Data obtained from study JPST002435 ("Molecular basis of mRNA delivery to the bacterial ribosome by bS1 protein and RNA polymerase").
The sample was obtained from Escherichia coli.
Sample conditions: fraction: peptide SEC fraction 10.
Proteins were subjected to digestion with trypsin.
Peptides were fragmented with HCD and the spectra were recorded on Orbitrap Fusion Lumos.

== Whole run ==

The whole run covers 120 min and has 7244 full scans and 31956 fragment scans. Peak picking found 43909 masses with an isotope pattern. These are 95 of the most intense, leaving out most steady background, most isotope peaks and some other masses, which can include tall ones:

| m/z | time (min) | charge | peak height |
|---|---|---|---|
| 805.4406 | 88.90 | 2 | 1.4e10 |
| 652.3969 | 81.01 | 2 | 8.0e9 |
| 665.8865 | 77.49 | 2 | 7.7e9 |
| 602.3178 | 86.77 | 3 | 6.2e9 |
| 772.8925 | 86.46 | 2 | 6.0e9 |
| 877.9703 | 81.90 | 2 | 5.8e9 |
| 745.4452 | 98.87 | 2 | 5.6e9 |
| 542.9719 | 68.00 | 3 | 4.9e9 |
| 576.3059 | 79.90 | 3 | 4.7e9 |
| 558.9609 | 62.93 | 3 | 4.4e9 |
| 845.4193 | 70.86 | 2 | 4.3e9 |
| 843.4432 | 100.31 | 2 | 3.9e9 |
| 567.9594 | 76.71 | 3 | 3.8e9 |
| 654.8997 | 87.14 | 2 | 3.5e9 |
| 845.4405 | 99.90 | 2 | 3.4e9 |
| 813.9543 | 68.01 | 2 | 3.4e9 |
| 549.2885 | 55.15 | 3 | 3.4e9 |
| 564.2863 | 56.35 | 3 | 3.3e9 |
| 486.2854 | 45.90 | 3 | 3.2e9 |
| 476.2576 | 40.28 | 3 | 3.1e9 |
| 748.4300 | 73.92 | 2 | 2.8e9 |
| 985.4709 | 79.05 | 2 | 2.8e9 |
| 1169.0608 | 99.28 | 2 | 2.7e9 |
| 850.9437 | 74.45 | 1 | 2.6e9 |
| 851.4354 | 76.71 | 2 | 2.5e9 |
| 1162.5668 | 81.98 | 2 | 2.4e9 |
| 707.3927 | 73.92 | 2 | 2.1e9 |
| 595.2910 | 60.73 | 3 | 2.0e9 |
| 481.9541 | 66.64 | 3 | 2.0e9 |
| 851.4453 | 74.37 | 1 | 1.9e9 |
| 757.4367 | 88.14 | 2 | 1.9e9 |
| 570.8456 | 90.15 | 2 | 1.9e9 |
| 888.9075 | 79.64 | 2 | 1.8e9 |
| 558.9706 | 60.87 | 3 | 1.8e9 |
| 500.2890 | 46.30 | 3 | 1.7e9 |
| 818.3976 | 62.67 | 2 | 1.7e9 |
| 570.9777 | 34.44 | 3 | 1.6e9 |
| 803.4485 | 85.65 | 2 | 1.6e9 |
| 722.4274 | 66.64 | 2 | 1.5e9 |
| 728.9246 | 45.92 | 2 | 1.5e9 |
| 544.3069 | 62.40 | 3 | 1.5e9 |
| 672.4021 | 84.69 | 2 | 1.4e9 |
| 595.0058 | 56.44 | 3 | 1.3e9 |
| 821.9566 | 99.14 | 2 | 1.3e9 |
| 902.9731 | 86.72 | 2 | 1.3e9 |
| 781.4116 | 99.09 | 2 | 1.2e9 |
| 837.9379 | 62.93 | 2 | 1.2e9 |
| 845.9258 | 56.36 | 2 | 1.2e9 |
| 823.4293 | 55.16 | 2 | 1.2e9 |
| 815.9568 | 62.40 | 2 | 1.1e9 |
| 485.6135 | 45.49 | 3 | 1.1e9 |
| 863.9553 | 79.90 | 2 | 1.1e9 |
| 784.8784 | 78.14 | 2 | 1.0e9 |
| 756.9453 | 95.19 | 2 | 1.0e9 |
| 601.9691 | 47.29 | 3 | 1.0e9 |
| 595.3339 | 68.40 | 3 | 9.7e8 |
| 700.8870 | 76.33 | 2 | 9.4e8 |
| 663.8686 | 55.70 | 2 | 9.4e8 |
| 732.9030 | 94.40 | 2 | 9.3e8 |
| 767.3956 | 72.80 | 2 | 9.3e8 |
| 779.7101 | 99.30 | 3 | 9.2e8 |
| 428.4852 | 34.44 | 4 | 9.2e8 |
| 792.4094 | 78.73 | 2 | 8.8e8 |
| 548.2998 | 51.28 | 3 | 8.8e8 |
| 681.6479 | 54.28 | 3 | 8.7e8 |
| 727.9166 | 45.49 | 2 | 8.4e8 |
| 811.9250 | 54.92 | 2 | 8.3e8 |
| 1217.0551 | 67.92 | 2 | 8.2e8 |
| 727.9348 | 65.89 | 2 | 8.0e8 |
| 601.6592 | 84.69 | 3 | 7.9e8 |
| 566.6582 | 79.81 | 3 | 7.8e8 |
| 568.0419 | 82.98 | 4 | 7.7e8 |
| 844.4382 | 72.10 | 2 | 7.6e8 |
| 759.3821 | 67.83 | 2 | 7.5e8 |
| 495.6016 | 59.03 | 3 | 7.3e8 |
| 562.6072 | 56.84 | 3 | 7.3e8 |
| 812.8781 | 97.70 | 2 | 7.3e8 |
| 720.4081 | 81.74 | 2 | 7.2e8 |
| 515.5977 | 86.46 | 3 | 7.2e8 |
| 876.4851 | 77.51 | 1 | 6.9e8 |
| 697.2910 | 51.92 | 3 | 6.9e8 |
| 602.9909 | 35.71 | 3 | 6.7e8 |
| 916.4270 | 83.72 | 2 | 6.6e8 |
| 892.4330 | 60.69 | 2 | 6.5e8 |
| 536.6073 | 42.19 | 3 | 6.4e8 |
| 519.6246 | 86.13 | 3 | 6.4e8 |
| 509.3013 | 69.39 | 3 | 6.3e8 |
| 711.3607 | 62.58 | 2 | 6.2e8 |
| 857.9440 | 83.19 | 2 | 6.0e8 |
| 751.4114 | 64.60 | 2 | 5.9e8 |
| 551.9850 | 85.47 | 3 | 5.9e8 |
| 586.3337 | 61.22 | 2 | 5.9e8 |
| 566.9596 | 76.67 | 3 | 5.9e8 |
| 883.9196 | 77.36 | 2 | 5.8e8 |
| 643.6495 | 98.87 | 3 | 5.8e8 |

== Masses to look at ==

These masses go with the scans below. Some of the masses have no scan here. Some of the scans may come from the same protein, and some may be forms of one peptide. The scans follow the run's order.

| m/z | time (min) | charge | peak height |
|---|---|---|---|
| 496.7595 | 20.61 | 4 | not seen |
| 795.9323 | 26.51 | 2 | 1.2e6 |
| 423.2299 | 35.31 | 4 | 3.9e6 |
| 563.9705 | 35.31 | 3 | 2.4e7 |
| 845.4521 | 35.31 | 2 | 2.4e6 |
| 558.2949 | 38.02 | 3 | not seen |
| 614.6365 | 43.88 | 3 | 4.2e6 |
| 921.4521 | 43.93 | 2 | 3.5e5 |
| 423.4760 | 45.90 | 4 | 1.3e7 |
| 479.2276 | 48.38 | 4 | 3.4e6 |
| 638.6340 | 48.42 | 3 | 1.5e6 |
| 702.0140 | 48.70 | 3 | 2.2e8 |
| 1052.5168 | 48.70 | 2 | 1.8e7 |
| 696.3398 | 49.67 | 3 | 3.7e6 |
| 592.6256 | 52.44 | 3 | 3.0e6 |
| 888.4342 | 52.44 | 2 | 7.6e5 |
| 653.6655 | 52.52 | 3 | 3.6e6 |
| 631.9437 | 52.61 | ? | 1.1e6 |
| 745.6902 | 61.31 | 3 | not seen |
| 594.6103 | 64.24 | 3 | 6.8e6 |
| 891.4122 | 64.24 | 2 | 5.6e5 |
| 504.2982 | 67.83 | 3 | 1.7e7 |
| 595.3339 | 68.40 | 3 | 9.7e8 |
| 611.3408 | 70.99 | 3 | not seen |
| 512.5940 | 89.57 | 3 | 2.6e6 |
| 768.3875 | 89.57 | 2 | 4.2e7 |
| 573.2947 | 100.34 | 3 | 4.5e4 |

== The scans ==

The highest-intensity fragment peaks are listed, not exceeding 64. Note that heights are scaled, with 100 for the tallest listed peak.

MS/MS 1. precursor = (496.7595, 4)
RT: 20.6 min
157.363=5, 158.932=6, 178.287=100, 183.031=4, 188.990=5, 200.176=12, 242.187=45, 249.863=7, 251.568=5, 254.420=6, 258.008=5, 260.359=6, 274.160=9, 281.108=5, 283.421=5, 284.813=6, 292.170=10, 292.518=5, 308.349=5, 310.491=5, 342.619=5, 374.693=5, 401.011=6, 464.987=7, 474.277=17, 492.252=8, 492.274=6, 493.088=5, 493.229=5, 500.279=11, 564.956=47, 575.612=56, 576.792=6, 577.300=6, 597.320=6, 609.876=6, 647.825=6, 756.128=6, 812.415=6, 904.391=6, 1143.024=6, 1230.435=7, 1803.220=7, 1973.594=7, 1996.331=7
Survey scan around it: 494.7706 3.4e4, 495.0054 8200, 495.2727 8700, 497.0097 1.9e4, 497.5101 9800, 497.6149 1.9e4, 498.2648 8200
Likeliest peptide: no reliable match

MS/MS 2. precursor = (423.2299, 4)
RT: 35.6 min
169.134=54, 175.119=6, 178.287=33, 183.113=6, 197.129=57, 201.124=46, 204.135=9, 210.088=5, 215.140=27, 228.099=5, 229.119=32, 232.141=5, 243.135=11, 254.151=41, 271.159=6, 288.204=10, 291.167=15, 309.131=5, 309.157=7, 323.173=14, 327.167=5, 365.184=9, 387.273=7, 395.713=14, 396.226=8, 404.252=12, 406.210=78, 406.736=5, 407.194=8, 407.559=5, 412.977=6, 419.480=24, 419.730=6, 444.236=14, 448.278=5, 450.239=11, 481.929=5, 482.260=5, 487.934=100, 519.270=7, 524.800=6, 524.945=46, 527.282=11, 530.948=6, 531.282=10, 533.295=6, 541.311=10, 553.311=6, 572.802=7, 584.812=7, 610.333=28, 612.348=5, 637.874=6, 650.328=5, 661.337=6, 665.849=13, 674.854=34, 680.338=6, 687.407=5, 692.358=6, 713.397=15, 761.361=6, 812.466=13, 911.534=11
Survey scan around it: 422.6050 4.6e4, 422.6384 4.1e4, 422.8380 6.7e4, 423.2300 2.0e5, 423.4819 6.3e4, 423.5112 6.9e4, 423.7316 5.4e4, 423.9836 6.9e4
Likeliest peptide: VELENGHVVTAHISGK
Posterior probability: 99%
Identified fragments:
| m/z | ion |
|---|---|
| 487.934 | y14+++ |
| 201.124 | a2+ |
| 674.854 | y13++ |
| 229.119 | b2+ |
| 610.333 | y12++ |
| 713.397 | y7+ |
| 291.167 | y3+ |
| 812.466 | y8+ |
| 665.849 | y13-H2O++ |
| 404.252 | y4+ |
| 450.239 | y13+++ |
| 911.534 | y9+ |
| 531.282 | y15+++ isotope |
| 541.311 | y5+ |
| 204.135 | y2+ |
| 530.948 | y15+++ |
| 553.311 | y11++ |
| 761.361 | b7-H2O+ |
| 271.159 | y5++ |
| 524.800 | y10++ |
| 309.131 | int. NGH |
| 612.348 | y6+ |
| 406.736 | y8++ |

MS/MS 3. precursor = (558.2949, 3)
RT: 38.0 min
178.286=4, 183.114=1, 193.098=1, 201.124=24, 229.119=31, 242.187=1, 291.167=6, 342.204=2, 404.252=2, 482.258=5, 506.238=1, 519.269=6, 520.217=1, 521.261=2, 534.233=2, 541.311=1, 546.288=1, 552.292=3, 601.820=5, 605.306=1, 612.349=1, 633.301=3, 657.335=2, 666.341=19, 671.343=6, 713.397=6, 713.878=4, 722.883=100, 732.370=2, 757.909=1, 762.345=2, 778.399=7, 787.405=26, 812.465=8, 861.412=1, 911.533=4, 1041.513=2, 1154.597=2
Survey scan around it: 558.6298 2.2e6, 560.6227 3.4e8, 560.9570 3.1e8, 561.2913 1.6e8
Against scan 2, this peptide measures about 17.03 Da lighter. The peaks in common include scan 2's b2+, y3+, y4+, y5+, y6+, y7+, y8+ and y9+. Moved by the same mass, divided by the ion's charge: that scan's y12++ to 601.820, y13++ to 666.341, y14+++ to 482.258.
Likeliest peptide: VELEN(-17.03)GHVVTAHISGK
Posterior probability: 70%
Identified fragments:
| m/z | ion |
|---|---|
| 722.883 | y14++ |
| 229.119 | b2+ |
| 787.405 | y15++ |
| 201.124 | a2+ |
| 666.341 | y13++ |
| 812.465 | y8+ |
| 778.399 | y15-H2O++ |
| 713.397 | y7+ |
| 291.167 | y3+ |
| 482.258 | y14+++ |
| 601.820 | y12++ |
| 911.533 | y9+ |
| 713.878 | y14-H2O++ |
| 552.292 | precursor-H2O+++ |
| 657.335 | y13-H2O++ |
| 404.252 | y4+ |
| 762.345 | b7+ |
| 342.204 | b3+ |
| 541.311 | y5+ |
| 612.349 | y6+ |
| 861.412 | b8+ |

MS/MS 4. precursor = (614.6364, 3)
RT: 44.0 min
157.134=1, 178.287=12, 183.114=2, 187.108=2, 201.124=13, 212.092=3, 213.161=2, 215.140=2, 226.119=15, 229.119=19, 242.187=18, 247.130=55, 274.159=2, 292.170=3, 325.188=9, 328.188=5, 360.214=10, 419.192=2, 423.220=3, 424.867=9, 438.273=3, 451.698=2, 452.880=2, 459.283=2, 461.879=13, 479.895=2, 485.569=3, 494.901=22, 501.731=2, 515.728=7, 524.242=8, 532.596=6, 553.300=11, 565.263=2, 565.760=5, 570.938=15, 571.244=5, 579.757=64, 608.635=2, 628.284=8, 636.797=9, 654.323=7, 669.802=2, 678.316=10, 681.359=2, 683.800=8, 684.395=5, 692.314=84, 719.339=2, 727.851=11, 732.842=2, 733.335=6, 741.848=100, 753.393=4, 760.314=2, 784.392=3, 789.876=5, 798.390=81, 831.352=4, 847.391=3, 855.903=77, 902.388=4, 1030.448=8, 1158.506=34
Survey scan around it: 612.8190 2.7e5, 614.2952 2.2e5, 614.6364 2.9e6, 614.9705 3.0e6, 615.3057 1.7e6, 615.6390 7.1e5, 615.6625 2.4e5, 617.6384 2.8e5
Likeliest peptide: AGNEHNHAAQQPQVLDI
Posterior probability: 99%
Identified fragments:
| m/z | ion |
|---|---|
| 741.848 | b14++ |
| 692.314 | b13++ |
| 798.390 | b15++ |
| 855.903 | b16++ |
| 579.757 | b11++ |
| 247.130 | y2+ |
| 1158.506 | b11+ |
| 229.119 | y2-H2O+ |
| 226.119 | int. QP |
| 553.300 | int. PQVLD |
| 360.214 | y3+ |
| 325.188 | int. PQV |
| 1030.448 | b10+ |
| 683.800 | b13-NH3++ |
| 628.284 | b12++ |
| 515.728 | b10++ |
| 733.335 | b14-NH3++ |
| 789.876 | b15-NH3++ |
| 328.188 | int. VLD |
| 571.244 | b11-NH3++ |
| 684.395 | y6+ |
| 902.388 | b9+ |
| 831.352 | b8+ |
| 438.273 | int. PQVL |
| 847.391 | b16-NH3++ |
| 213.161 | int. VL |
| 459.283 | y4+ |
| 760.314 | b7+ |
| 608.635 | precursor-H2O+++ |
| 732.842 | b14-H2O++ |
| 451.698 | b9++ |

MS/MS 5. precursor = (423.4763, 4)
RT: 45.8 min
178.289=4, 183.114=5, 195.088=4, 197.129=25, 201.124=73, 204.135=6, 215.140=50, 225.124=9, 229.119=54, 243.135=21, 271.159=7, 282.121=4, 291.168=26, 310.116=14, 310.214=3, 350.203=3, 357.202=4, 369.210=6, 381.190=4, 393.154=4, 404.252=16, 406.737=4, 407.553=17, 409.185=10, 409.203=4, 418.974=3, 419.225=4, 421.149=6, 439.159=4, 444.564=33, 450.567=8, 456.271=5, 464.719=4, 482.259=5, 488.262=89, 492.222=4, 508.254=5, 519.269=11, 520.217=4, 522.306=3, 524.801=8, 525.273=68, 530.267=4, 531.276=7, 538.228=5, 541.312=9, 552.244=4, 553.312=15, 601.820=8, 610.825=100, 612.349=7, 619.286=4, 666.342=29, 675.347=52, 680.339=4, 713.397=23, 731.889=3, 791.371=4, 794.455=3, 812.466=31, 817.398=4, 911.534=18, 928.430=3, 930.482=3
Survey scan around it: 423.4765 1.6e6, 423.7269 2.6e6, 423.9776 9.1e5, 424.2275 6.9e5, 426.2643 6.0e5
Compared with scan 2, the neutral mass is about 0.99 Da heavier. Recurring here: that scan's y5++, y6+, y7+, y8+, y8++, y9+, y10++ and y11++. Shifted by that mass, divided by the ion's charge: scan 2's y12++ to 610.825, y13++ to 675.347, y13+++ to 450.567, y14+++ to 488.262, y15+++ to 531.276.
Likeliest peptide: VELEN(+0.98)GHVVTAHISGK
Posterior probability: 99%
Identified fragments:
| m/z | ion |
|---|---|
| 610.825 | y12++ |
| 488.262 | y14+++ |
| 201.124 | a2+ |
| 229.119 | b2+ |
| 675.347 | y13++ |
| 215.140 | int. EL-CO |
| 812.466 | y8+ |
| 666.342 | y13-H2O++ |
| 291.168 | y3+ |
| 713.397 | y7+ |
| 243.135 | int. EL |
| 911.534 | y9+ |
| 407.553 | y12+++ |
| 404.252 | y4+ |
| 553.312 | y11++ |
| 310.116 | int. N(+0.98)GH |
| 409.185 | int. N(+0.98)GHV |
| 541.312 | y5+ |
| 225.124 | int. EL-H2O |
| 601.820 | y12-H2O++ |
| 450.567 | y13+++ |
| 524.801 | y10++ |
| 612.349 | y6+ |
| 271.159 | y5++ |
| 531.276 | y15+++ |
| 369.210 | y11+++ |
| 204.135 | y2+ |
| 456.271 | y9++ |
| 439.159 | int. EN(+0.98)GH |
| 195.088 | int. GH |
| 406.737 | y8++ |
| 357.202 | y7++ |
| 419.225 | precursor-H2O++++ isotope |
| 350.203 | y10+++ |
| 418.974 | precursor-H2O++++ |
| 731.889 | y14++ |
| 794.455 | y8-H2O+ |

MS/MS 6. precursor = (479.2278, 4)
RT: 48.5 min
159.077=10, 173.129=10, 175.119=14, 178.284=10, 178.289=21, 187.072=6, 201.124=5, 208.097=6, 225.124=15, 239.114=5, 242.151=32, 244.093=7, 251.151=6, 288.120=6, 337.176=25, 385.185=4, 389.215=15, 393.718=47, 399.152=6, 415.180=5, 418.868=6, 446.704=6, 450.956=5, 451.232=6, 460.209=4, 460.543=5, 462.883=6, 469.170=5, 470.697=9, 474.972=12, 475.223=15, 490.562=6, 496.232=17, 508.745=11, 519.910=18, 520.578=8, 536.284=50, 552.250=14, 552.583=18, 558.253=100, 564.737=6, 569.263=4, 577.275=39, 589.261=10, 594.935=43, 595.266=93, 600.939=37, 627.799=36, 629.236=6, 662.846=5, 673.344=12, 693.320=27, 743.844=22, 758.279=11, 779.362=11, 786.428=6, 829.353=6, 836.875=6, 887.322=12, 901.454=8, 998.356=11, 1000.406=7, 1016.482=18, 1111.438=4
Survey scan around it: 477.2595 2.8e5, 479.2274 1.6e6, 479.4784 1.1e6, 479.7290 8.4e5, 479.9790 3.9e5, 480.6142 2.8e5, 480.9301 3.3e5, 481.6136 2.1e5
Likeliest peptide: IQDATMTHDDLHFVDR
Posterior probability: 99%
Identified fragments:
| m/z | ion |
|---|---|
| 558.253 | y14+++ |
| 536.284 | y4+ |
| 393.718 | y6++ |
| 577.275 | y9++ |
| 600.939 | y15+++ |
| 627.799 | y10++ |
| 242.151 | b2+ |
| 693.320 | y11++ |
| 337.176 | y5++ |
| 743.844 | y12++ |
| 1016.482 | y8+ |
| 519.910 | y13+++ |
| 496.232 | y12+++ |
| 389.215 | y3+ |
| 225.124 | b2-NH3+ |
| 475.223 | precursor-NH3++++ isotope |
| 175.119 | y1+ |
| 673.344 | y5+ |
| 474.972 | precursor-NH3++++ |
| 779.362 | y13++ |
| 508.745 | y8++ |
| 159.077 | int. DA-CO |
| 901.454 | y7+ |
| 244.093 | int. QD |
| 564.737 | b10++ |
| 187.072 | int. DA |
| 251.151 | int. LH |
| 418.868 | y10+++ |
| 786.428 | y6+ |
| 836.875 | y14++ |
| 288.120 | int. DAT |
| 451.232 | y7++ |
| 450.956 | y15++++ |
| 239.114 | int. TH |
| 460.543 | b12+++ isotope |
| 469.170 | int. THDD |
| 460.209 | b12+++ |
| 385.185 | y9+++ |
| 1111.438 | b10-NH3+ |

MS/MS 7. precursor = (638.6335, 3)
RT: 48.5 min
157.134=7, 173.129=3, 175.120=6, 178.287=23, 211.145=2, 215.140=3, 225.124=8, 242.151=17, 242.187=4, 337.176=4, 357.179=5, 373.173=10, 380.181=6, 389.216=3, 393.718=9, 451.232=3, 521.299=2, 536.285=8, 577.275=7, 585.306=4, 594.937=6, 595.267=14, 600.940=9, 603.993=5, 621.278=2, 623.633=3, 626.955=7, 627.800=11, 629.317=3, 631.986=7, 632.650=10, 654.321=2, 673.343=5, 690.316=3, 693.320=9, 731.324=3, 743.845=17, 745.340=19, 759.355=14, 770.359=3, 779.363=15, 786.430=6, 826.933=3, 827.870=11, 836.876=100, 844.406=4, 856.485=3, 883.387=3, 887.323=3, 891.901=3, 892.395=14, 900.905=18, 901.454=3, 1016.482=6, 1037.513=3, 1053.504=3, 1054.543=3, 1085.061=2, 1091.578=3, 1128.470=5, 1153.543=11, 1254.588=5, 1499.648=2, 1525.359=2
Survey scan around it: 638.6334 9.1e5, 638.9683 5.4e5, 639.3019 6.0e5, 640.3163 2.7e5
Same neutral mass as scan 6, in a different charge state and at about the same time. Recurring here: scan 6's y8+, y9++, y10++, y11++, y12++, y13++, y14++ and y15+++.
Likeliest peptide: IQDATMTHDDLHFVDR
Posterior probability: 99%
Identified fragments:
| m/z | ion |
|---|---|
| 836.876 | y14++ |
| 900.905 | y15++ |
| 242.151 | b2+ |
| 743.845 | y12++ |
| 779.363 | y13++ |
| 892.395 | y15-NH3++ |
| 827.870 | y14-H2O++ |
| 627.800 | y10++ |
| 1153.543 | y9+ |
| 693.320 | y11++ |
| 600.940 | y15+++ |
| 393.718 | y6++ |
| 225.124 | b2-NH3+ |
| 536.285 | y4+ |
| 577.275 | y9++ |
| 1016.482 | y8+ |
| 786.430 | y6+ |
| 175.120 | y1+ |
| 673.343 | y5+ |
| 1128.470 | b10+ |
| 357.179 | b3+ |
| 1254.588 | y10+ |
| 337.176 | y5++ |
| 891.901 | y15-H2O++ |
| 901.454 | y7+ |
| 389.216 | y3+ |
| 770.359 | y13-H2O++ |
| 451.232 | y7++ |
| 621.278 | b11++ |

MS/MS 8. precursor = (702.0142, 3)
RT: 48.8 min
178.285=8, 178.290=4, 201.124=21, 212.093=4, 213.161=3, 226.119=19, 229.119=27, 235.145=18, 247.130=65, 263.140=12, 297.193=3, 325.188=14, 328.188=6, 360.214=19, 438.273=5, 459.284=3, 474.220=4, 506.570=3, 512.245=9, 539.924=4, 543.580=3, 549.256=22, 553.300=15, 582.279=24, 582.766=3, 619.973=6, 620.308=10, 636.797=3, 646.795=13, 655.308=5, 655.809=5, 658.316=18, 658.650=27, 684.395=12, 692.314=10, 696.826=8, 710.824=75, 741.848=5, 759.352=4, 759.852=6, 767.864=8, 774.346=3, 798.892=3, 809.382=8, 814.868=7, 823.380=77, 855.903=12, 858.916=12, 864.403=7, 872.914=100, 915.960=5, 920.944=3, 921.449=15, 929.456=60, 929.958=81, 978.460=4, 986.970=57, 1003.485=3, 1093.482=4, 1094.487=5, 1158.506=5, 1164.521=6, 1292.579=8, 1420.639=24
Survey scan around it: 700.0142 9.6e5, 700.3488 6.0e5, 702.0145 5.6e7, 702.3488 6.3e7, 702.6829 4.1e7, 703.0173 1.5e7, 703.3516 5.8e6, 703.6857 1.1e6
Against scan 4, this peptide measures about 262.13 Da heavier. Shared peaks include that scan's y2+, y3+, y4+ and y6+. Moved by the same mass, divided by the ion's charge: scan 4's b8+ to 1093.482 (b10+ here), b9+ to 1164.521 (b11+ here), b9++ to 582.766 (b11++ here), b10+ to 1292.579 (b12+ here), b10++ to 646.795 (b12++ here).
Likeliest peptide: VYAGNEHNHAAQQPQVLDI
Posterior probability: 99%
Identified fragments:
| m/z | ion |
|---|---|
| 872.914 | b16++ |
| 929.958 | b17++ isotope |
| 823.380 | b15++ |
| 710.824 | b13++ |
| 247.130 | y2+ |
| 929.456 | b17++ |
| 986.970 | b18++ |
| 229.119 | y2-H2O+ |
| 1420.639 | b13+ |
| 226.119 | int. QP |
| 360.214 | y3+ |
| 235.145 | a2+ |
| 553.300 | int. PQVLD |
| 921.449 | y17++ |
| 325.188 | int. PQV |
| 646.795 | b12++ |
| 684.395 | y6+ |
| 263.140 | b2+ |
| 1292.579 | b12+ |
| 864.403 | b16-NH3++ |
| 814.868 | b15-NH3++ |
| 328.188 | int. VLD |
| 1164.521 | b11+ |
| 759.852 | b14++ isotope |
| 438.273 | int. PQVL |
| 1094.487 | b10+ isotope |
| 1093.482 | b10+ |
| 759.352 | b14++ |
| 978.460 | b18-NH3++ |
| 920.944 | b17-NH3++ |
| 459.284 | y4+ |
| 213.161 | int. VL |
| 582.766 | b11++ |

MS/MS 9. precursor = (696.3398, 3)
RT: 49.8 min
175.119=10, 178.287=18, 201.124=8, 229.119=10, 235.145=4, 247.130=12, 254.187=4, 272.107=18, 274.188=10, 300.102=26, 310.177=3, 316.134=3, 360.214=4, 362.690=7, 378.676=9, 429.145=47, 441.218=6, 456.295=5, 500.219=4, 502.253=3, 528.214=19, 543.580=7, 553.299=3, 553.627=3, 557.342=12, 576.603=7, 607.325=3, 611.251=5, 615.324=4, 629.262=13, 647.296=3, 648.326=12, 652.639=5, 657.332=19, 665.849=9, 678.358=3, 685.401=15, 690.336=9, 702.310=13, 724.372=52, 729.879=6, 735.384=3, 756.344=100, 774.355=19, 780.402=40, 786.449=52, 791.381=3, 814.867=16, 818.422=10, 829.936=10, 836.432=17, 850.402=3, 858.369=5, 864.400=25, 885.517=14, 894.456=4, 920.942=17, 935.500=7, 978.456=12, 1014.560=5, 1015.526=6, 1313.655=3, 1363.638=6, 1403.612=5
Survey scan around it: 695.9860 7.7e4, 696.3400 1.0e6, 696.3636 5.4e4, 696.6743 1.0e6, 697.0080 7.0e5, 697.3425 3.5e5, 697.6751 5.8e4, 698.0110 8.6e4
Likeliest peptide: VYAGN(-17.03)EHNHAAQQPQVLDI
Posterior probability: 15%
Alternatives: VYAGNEHN(-17.03)HAAQQPQVLDI - 15%; VYAGNEHNHAAQ(-17.03)QPQVLDI - 5%; VYAGNEHNHAAQQ(-17.03)PQVLDI - 5%
Localization is not certain.
Identified fragments, assuming the first:
| m/z | ion |
|---|---|
| 864.400 | b16++ |
| 920.942 | b17++ |
| 814.867 | b15++ |
| 702.310 | b13++ |
| 247.130 | y2+ |
| 978.456 | b18++ |
| 229.119 | y2-H2O+ |
| 690.336 | precursor-H2O+++ |
| 1403.612 | b13+ |
| 360.214 | y3+ |
| 235.145 | a2+ |

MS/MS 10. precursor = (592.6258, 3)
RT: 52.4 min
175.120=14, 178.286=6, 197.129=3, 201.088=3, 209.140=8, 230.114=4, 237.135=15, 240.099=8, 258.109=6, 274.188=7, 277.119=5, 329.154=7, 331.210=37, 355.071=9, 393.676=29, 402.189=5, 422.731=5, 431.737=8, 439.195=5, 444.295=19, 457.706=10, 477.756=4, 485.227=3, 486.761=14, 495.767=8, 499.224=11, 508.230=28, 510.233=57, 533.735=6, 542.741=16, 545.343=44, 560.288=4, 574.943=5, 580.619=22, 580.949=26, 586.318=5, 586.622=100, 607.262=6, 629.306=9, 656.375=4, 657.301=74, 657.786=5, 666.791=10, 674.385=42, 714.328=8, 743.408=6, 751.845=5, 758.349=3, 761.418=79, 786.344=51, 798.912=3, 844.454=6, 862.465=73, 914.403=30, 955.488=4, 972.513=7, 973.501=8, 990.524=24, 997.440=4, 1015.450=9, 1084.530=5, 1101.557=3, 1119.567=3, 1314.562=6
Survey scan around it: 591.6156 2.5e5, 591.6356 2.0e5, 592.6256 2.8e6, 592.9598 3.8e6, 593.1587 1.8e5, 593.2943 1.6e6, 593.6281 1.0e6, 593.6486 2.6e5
Likeliest peptide: HVSDAFEQTSETIGVR
Posterior probability: 99%
Identified fragments:
| m/z | ion |
|---|---|
| 586.622 | precursor-H2O+++ |
| 761.418 | y7+ |
| 657.301 | b6+ |
| 862.465 | y8+ |
| 510.233 | b5+ |
| 786.344 | b7+ |
| 545.343 | y5+ |
| 674.385 | y6+ |
| 331.210 | y3+ |
| 914.403 | b8+ |
| 393.676 | b7++ |
| 508.230 | b9++ |
| 990.524 | y9+ |
| 444.295 | y4+ |
| 542.741 | b10-H2O++ |
| 237.135 | b2+ |
| 486.761 | y9-H2O++ |
| 175.120 | y1+ |
| 499.224 | b9-H2O++ |
| 457.706 | b8++ |
| 666.791 | b12++ |
| 1015.450 | b9+ |
| 629.306 | a6+ |
| 495.767 | y9++ |
| 431.737 | y8++ |
| 714.328 | b13-H2O++ |
| 240.099 | int. EQ-H2O |
| 209.140 | a2+ |
| 973.501 | y9-NH3+ |
| 329.154 | b6++ |
| 972.513 | y9-H2O+ |
| 274.188 | y2+ |
| 607.262 | b11-H2O++ |
| 258.109 | int. EQ |
| 844.454 | y8-H2O+ |
| 743.408 | y7-H2O+ |
| 1314.562 | b12-H2O+ |
| 277.119 | int. FE |
| 751.845 | b14++ |
| 439.195 | b4+ |
| 422.731 | y8-H2O++ |
| 657.786 | b12-H2O++ |
| 560.288 | y10++ |
| 230.114 | int. QT |
| 997.440 | b9-H2O+ |
| 656.375 | y6-H2O+ |
| 1119.567 | y10+ |
| 1101.557 | y10-H2O+ |
| 758.349 | a7+ |

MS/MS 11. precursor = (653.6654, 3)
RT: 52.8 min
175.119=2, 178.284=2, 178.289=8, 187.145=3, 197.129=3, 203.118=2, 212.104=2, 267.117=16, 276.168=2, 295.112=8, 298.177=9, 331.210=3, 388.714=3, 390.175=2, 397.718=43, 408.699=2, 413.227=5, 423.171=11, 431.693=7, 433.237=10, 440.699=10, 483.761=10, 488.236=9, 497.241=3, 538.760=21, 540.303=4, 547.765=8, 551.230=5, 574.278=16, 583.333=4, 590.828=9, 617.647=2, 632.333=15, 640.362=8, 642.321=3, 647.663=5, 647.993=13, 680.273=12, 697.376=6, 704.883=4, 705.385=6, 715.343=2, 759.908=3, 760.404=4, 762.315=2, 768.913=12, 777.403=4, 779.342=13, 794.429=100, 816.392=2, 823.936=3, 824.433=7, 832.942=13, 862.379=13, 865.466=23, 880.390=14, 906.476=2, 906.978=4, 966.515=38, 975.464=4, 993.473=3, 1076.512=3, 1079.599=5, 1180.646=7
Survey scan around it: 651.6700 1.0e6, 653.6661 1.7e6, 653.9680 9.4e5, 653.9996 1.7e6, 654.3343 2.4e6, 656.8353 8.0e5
Likeliest peptide: M(+15.99)FQQEVTITAPNGLHTR
Posterior probability: 99%
Identified fragments:
| m/z | ion |
|---|---|
| 794.429 | y7+ |
| 397.718 | y7++ |
| 966.515 | y9+ |
| 865.466 | y8+ |
| 267.117 | a2+ |
| 632.333 | precursor-CH4SO+++ |
| 880.390 | b7+ |
| 647.993 | precursor-NH3+++ |
| 832.942 | y15++ |
| 862.379 | b7-H2O+ |
| 779.342 | b6+ |
| 680.273 | b5+ |
| 768.913 | y14++ |
| 423.171 | b3+ |
| 433.237 | y8++ |
| 483.761 | y9++ |
| 590.828 | y11++ |
| 295.112 | b2+ |
| 640.362 | y12++ |
| 1180.646 | y11+ |
| 824.433 | y15-NH3++ |
| 705.385 | y13++ isotope |
| 697.376 | y6+ |
| 1079.599 | y10+ |
| 551.230 | b4+ |
| 647.663 | precursor-H2O+++ |
| 413.227 | y3+ |
| 704.883 | y13++ |
| 583.333 | y5+ |
| 777.403 | y7-NH3+ |
| 975.464 | b8-H2O+ |
| 760.404 | y14-NH3++ |
| 540.303 | y10++ |
| 906.978 | y16++ isotope |
| 823.936 | y15-H2O++ |
| 388.714 | y7-H2O++ |
| 1076.512 | b9-H2O+ |
| 759.908 | y14-H2O++ |
| 993.473 | b8+ |
| 906.476 | y16++ |
| 276.168 | y2+ |
| 212.104 | int. PN |
| 715.343 | b6-CH4SO+ |
| 762.315 | b6-NH3+ |
| 175.119 | y1+ |
| 816.392 | b7-CH4SO+ |

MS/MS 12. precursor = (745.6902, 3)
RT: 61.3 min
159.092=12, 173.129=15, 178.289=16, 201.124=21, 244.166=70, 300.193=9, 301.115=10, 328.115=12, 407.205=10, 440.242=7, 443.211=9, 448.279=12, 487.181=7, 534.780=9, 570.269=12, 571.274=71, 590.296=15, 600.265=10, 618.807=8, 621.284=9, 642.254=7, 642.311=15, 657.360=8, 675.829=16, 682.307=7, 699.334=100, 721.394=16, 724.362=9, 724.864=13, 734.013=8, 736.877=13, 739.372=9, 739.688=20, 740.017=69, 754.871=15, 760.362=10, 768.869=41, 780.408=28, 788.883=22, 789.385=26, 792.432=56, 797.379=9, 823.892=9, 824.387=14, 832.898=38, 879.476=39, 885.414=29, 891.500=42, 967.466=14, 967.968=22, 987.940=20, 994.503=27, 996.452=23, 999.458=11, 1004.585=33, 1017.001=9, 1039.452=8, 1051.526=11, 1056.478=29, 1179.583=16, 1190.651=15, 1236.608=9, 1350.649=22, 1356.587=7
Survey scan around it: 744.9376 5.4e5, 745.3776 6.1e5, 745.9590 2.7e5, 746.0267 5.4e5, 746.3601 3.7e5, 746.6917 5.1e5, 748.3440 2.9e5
Likeliest peptide: SYRYPLVDGQGNWGAPDDPK
Posterior probability: 99%
Identified fragments:
| m/z | ion |
|---|---|
| 699.334 | y7+ |
| 571.274 | y5+ |
| 244.166 | y2+ |
| 740.017 | precursor-NH3+++ |
| 768.869 | b13++ |
| 879.476 | b7+ |
| 832.898 | b15++ |
| 1056.478 | y10+ |
| 885.414 | y8+ |
| 780.408 | b6+ |
| 994.503 | b8+ |
| 996.452 | b18++ |
| 1350.649 | b12+ |
| 987.940 | b18-NH3++ |
| 739.688 | precursor-H2O+++ |
| 675.829 | b12++ |
| 1179.583 | b10+ |
| 642.311 | y6+ |
| 590.296 | b10++ |
| 824.387 | b15-NH3++ |
| 570.269 | b4+ |
| 328.115 | int. PDD |
| 159.092 | immonium W |
| 1051.526 | b9+ |
| 999.458 | y9+ |
| 407.205 | b3+ |
| 760.362 | b13-NH3++ |
| 301.115 | int. DGQ |
| 1236.608 | b11+ |
| 621.284 | y12++ |
| 797.379 | b14++ |
| 823.892 | b15-H2O++ |
| 443.211 | y8++ |
| 618.807 | b11++ |
| 1039.452 | y10-NH3+ |
| 440.242 | b7++ |
| 682.307 | y7-NH3+ |
| 1356.587 | y13+ |

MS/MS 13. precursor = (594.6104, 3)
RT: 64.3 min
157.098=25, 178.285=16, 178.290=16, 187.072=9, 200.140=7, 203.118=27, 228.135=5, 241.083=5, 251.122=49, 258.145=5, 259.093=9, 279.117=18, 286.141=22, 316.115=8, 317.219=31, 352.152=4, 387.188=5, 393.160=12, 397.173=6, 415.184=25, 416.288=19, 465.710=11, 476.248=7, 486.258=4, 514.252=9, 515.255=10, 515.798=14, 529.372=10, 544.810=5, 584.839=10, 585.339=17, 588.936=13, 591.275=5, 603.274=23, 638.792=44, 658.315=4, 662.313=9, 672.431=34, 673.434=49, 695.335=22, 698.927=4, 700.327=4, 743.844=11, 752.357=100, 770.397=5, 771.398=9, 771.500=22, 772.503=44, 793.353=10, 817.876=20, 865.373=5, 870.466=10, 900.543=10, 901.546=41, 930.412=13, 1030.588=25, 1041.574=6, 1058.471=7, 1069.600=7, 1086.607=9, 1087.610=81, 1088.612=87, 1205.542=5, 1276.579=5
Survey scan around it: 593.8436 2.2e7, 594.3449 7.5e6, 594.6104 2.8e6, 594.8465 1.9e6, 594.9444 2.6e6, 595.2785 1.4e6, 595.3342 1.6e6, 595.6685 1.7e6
Likeliest peptide: FMNLAFQHMADTAER
Posterior probability: 99%
Identified fragments:
| m/z | ion |
|---|---|
| 752.357 | y13++ |
| 251.122 | a2+ |
| 638.792 | y11++ |
| 603.274 | y10++ |
| 695.335 | y12++ |
| 817.876 | y14++ |
| 279.117 | b2+ |
| 930.412 | y8+ |
| 588.936 | precursor-NH3+++ |
| 393.160 | b3+ |
| 465.710 | y8++ |
| 743.844 | y13-NH3++ |
| 793.353 | y7+ |
| 662.313 | y6+ |
| 1058.471 | y9+ |
| 476.248 | y4+ |
| 591.275 | y5+ |
| 1205.542 | y10+ |
| 1276.579 | y11+ |

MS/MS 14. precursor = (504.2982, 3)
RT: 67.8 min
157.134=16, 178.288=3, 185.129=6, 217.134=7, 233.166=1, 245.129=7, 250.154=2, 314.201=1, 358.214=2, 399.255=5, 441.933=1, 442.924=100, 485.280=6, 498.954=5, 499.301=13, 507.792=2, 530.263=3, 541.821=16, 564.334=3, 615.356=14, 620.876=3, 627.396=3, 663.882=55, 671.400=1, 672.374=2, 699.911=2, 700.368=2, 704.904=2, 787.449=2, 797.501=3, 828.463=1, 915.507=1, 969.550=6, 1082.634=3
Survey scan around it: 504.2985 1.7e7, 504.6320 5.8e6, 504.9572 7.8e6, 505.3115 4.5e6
Likeliest peptide: ALPFIGDGLKPVQR
Posterior probability: 99%
Identified fragments:
| m/z | ion |
|---|---|
| 442.924 | y12+++ |
| 663.882 | y12++ |
| 157.134 | a2+ |
| 541.821 | y10++ |
| 615.356 | y11++ |
| 499.301 | y4+ |
| 217.134 | int. PF-CO |
| 245.129 | int. PF |
| 485.280 | y9++ |
| 185.129 | b2+ |
| 969.550 | y9+ |
| 399.255 | y7++ |
| 530.263 | int. PFIGD |
| 797.501 | y7+ |
| 627.396 | y5+ |
| 1082.634 | y10+ |
| 250.154 | y4++ |
| 358.214 | int. LPF |
| 314.201 | y5++ |

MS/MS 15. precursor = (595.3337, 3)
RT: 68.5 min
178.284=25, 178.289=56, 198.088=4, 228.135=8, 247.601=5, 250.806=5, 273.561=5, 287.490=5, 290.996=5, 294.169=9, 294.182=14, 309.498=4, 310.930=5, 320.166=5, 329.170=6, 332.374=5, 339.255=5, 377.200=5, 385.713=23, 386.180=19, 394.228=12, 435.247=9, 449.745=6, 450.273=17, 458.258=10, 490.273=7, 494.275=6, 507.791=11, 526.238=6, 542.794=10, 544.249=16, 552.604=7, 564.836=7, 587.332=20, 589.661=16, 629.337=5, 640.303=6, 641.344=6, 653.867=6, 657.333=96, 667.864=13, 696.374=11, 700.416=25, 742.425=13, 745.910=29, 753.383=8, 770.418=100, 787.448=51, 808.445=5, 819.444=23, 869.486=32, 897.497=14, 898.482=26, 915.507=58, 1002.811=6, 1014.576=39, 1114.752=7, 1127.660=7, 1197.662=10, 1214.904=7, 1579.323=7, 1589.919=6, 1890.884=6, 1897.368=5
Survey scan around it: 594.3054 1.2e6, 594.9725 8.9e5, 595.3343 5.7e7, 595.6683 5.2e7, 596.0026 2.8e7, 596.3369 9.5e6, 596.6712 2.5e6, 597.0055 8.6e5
Likeliest peptide: unassigned

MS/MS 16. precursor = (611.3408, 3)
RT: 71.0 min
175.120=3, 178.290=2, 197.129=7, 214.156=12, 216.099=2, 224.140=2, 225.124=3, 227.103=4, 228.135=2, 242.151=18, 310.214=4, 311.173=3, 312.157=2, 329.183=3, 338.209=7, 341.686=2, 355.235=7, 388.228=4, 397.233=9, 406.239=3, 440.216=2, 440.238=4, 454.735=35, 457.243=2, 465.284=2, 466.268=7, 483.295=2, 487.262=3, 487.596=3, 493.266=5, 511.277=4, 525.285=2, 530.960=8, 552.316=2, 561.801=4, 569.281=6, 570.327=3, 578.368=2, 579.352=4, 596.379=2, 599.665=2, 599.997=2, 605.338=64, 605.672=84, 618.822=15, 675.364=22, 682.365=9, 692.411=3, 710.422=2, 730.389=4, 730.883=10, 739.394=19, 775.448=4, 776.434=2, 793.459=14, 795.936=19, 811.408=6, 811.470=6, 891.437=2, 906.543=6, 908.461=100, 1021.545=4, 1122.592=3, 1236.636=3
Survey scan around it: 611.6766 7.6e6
Likeliest peptide: QLIQLNTLPELEQHR
Posterior probability: 99%
Identified fragments:
| m/z | ion |
|---|---|
| 908.461 | y7+ |
| 605.672 | precursor-NH3+++ |
| 605.338 | precursor-H2O+++ |
| 454.735 | y7++ |
| 675.364 | y11++ |
| 795.936 | y13++ |
| 739.394 | y12++ |
| 242.151 | b2+ |
| 618.822 | y10++ |
| 793.459 | b7-H2O+ |
| 214.156 | a2+ |
| 730.883 | y12-NH3++ |
| 682.365 | y5+ |
| 530.960 | y13+++ |
| 338.209 | b3-NH3+ |
| 355.235 | b3+ |
| 466.268 | b4-NH3+ |
| 811.408 | y6+ |
| 906.543 | b8-H2O+ |
| 569.281 | y4+ |
| 811.470 | b7+ |
| 493.266 | y12+++ |
| 511.277 | y8++ |
| 227.103 | int. PE |
| 440.238 | y3+ |
| 1021.545 | y8+ |
| 730.389 | y12-H2O++ |
| 561.801 | y9++ |
| 579.352 | b5-NH3+ |
| 329.183 | int. LNT |
| 225.124 | b2-NH3+ |
| 1236.636 | y10+ |
| 175.120 | y1+ |
| 1122.592 | y9+ |
| 311.173 | int. LNT-H2O |
| 692.411 | b6-H2O+ |
| 483.295 | b4+ |
| 224.140 | b2-H2O+ |
| 457.243 | int. QLNT |
| 891.437 | y7-NH3+ |
| 578.368 | b5-H2O+ |
| 465.284 | b4-H2O+ |
| 341.686 | y5++ |
| 216.099 | int. NT |
| 596.379 | b5+ |
| 228.135 | int. LN |
| 710.422 | b6+ |

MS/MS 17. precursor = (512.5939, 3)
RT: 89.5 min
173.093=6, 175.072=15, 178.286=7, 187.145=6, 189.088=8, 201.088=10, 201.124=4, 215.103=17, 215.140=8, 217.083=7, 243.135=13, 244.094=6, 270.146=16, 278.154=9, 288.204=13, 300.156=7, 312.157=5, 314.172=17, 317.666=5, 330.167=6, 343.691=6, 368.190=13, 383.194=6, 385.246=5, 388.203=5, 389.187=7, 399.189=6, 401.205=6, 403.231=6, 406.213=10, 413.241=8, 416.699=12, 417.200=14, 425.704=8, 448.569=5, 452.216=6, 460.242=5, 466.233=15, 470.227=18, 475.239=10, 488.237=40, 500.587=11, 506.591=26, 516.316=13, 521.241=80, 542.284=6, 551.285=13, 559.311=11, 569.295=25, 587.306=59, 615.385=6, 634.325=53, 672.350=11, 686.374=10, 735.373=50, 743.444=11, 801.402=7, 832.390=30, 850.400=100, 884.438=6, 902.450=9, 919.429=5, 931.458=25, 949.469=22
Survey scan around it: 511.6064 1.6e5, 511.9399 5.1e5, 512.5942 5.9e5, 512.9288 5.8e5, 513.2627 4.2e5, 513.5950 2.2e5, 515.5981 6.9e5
Likeliest peptide: SSLEAVVDTLDQMK
Posterior probability: 99%
Identified fragments:
| m/z | ion |
|---|---|
| 850.400 | y7+ |
| 521.241 | y4+ |
| 587.306 | b6+ |
| 634.325 | y5+ |
| 735.373 | y6+ |
| 488.237 | b5+ |
| 832.390 | y7-H2O+ |
| 506.591 | precursor-H2O+++ |
| 931.458 | y8-H2O+ |
| 569.295 | b6-H2O+ |
| 949.469 | y8+ |
| 470.227 | b5-H2O+ |
| 215.103 | int. VD |
| 270.146 | b3-H2O+ |
| 175.072 | b2+ |
| 466.233 | y8-H2O++ |
| 417.200 | b4+ |
| 551.285 | y10-H2O++ |
| 243.135 | int. LE |
| 368.190 | y6++ |
| 416.699 | y7-H2O++ |
| 559.311 | a6+ |
| 672.350 | y12-H2O++ |
| 475.239 | y8++ |
| 406.213 | y3+ |
| 686.374 | b7+ |
| 278.154 | y2+ |
| 902.450 | b9+ |
| 425.704 | y7++ |
| 215.140 | int. TL |
| 189.088 | int. DT-CO |
| 413.241 | int. LEAV |
| 217.083 | int. DT |
| 801.402 | b8+ |
| 300.156 | int. EAV |
| 389.187 | y3-NH3+ |
| 884.438 | b9-H2O+ |
| 187.145 | int. TL-CO |
| 244.094 | int. DQ |
| 399.189 | b4-H2O+ |
| 330.167 | int. SLE |
| 388.203 | y3-H2O+ |
| 317.666 | y5++ |
| 312.157 | int. SLE-H2O |
| 460.242 | a5+ |
| 201.124 | int. SL |
Likely also present: AEISM(+15.99)LEGAVLDIR (3+, m/z 511.61): b2+ 201.088, y2+ 288.204, b3+ 314.172, b4+ 401.205, y3+ 403.231, y4+ 516.316, y5+ 615.385, y7+ 743.444

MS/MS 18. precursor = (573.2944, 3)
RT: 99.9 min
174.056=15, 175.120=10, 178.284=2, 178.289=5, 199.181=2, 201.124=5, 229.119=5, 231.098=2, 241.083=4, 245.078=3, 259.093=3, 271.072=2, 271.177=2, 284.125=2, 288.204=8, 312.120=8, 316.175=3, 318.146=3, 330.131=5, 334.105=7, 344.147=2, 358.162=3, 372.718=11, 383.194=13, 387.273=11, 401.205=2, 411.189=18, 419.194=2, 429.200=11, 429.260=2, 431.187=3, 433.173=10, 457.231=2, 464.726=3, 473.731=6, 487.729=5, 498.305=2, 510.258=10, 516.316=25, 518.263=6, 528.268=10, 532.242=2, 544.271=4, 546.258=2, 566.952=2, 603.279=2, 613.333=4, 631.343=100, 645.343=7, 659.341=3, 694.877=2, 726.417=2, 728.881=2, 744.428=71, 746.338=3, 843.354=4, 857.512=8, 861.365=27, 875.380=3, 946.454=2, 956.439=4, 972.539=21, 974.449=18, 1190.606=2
Likeliest peptide: AC(+57.02)RTEQEVLDLIDR
Posterior probability: 90%
Identified fragments:
| m/z | ion |
|---|---|
| 631.343 | y5+ |
| 744.428 | y6+ |
| 516.316 | y4+ |
| 972.539 | y8+ |
| 974.449 | b8+ |
| 372.718 | y6++ |
| 175.120 | y1+ |
| 201.124 | int. EV-CO |
| 487.729 | b8++ |
| 229.119 | int. EV |
| 544.271 | b9++ |
| 956.439 | b8-H2O+ |
| 613.333 | y5-H2O+ |
| 316.175 | y5++ |
| 726.417 | y6-H2O+ |
| 498.305 | y4-H2O+ |
| 231.098 | int. TE |
| 457.231 | int. EVLD |

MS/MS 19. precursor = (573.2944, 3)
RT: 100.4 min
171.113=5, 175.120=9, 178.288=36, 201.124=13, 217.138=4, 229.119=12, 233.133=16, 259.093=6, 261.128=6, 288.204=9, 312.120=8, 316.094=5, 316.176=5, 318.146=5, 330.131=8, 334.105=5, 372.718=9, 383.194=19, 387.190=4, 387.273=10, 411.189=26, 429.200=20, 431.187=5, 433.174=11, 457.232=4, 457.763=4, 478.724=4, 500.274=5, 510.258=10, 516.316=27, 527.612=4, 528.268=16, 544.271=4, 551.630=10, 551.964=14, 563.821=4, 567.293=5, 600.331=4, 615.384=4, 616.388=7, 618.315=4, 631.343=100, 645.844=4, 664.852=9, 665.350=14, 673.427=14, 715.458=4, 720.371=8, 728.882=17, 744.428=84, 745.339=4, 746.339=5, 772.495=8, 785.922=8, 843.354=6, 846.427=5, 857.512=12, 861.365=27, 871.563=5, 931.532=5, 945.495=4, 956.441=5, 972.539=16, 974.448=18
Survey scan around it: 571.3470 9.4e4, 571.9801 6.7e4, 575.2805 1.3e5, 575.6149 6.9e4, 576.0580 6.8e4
The same precursor as scan 18 and at about the same time. Shared peaks include that scan's b9++, y1+, y4+, y5+, y5++, y6+, y6++ and y8+.
Likeliest peptide: AC(+57.02)RTEQEVLDLIDR
Posterior probability: 80%
Identified fragments:
| m/z | ion |
|---|---|
| 631.343 | y5+ |
| 744.428 | y6+ |
| 516.316 | y4+ |
| 974.448 | b8+ |
| 972.539 | y8+ |
| 372.718 | y6++ |
| 175.120 | y1+ |
| 567.293 | precursor-H2O+++ |
| 316.176 | y5++ |
| 457.232 | int. EVLD |
| 544.271 | b9++ |
| 478.724 | b8-H2O++ |

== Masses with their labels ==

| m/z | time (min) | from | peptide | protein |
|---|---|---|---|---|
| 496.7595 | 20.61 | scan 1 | not assigned | - |
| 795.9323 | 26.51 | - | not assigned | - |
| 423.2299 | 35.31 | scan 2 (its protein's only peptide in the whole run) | VELENGHVVTAHISGK | infA (rests on one peptide) |
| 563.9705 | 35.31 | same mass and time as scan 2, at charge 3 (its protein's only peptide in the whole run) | VELENGHVVTAHISGK | infA (rests on one peptide) |
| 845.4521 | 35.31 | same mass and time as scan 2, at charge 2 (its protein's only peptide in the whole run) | VELENGHVVTAHISGK | infA (rests on one peptide) |
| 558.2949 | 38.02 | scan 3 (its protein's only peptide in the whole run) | VELEN(-17.03)GHVVTAHISGK (uncertain) | infA, if the peptide is right (rests on one peptide) |
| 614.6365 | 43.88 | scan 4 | AGNEHNHAAQQPQVLDI | rplM |
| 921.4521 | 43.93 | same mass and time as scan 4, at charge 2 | AGNEHNHAAQQPQVLDI | rplM |
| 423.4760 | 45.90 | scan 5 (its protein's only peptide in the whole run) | VELEN(+0.98)GHVVTAHISGK | infA (rests on one peptide) |
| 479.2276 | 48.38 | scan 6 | IQDATMTHDDLHFVDR | mukF |
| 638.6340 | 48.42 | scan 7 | IQDATMTHDDLHFVDR | mukF |
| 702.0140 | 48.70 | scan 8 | VYAGNEHNHAAQQPQVLDI | rplM |
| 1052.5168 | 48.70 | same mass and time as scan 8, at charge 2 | VYAGNEHNHAAQQPQVLDI | rplM |
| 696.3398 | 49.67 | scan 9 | VYAGN(-17.03)EHNHAAQQPQVLDI (only a guess) | rplM, if the peptide is right |
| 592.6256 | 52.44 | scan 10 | HVSDAFEQTSETIGVR | mukF |
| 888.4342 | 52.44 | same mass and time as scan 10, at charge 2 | HVSDAFEQTSETIGVR | mukF |
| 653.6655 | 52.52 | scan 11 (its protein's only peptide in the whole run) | M(+15.99)FQQEVTITAPNGLHTR | ptsH (rests on one peptide) |
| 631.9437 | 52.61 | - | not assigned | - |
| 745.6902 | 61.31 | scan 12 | SYRYPLVDGQGNWGAPDDPK | parC |
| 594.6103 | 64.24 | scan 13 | FMNLAFQHMADTAER | yecA |
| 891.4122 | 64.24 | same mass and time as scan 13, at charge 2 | FMNLAFQHMADTAER | yecA |
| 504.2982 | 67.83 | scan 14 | ALPFIGDGLKPVQR | parC |
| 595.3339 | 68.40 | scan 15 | not assigned | - |
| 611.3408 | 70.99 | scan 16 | QLIQLNTLPELEQHR | malT |
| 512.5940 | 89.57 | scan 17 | SSLEAVVDTLDQMK | prfB |
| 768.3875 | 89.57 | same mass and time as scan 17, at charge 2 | SSLEAVVDTLDQMK | prfB |
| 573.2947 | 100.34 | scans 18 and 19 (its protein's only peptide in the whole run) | AC(+57.02)RTEQEVLDLIDR | ulaC (rests on one peptide) |

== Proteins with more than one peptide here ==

- Scans 4 and 8: 2 peptides of Large ribosomal subunit protein uL13 (rplM, P0AA12). These scans cover residues 124-142 of its 142 residues. Scan 9 may belong here too.
- Scans 6, 7 and 10: 2 peptides of Chromosome partition protein MukF (mukF, Q8XDG2). These scans cover residues 58-73 and 236-251 of its 440 residues.
- Scans 12 and 14: 2 peptides of DNA topoisomerase 4 subunit A (parC, P0AFI3). These scans cover residues 30-43 and 94-113 of its 752 residues.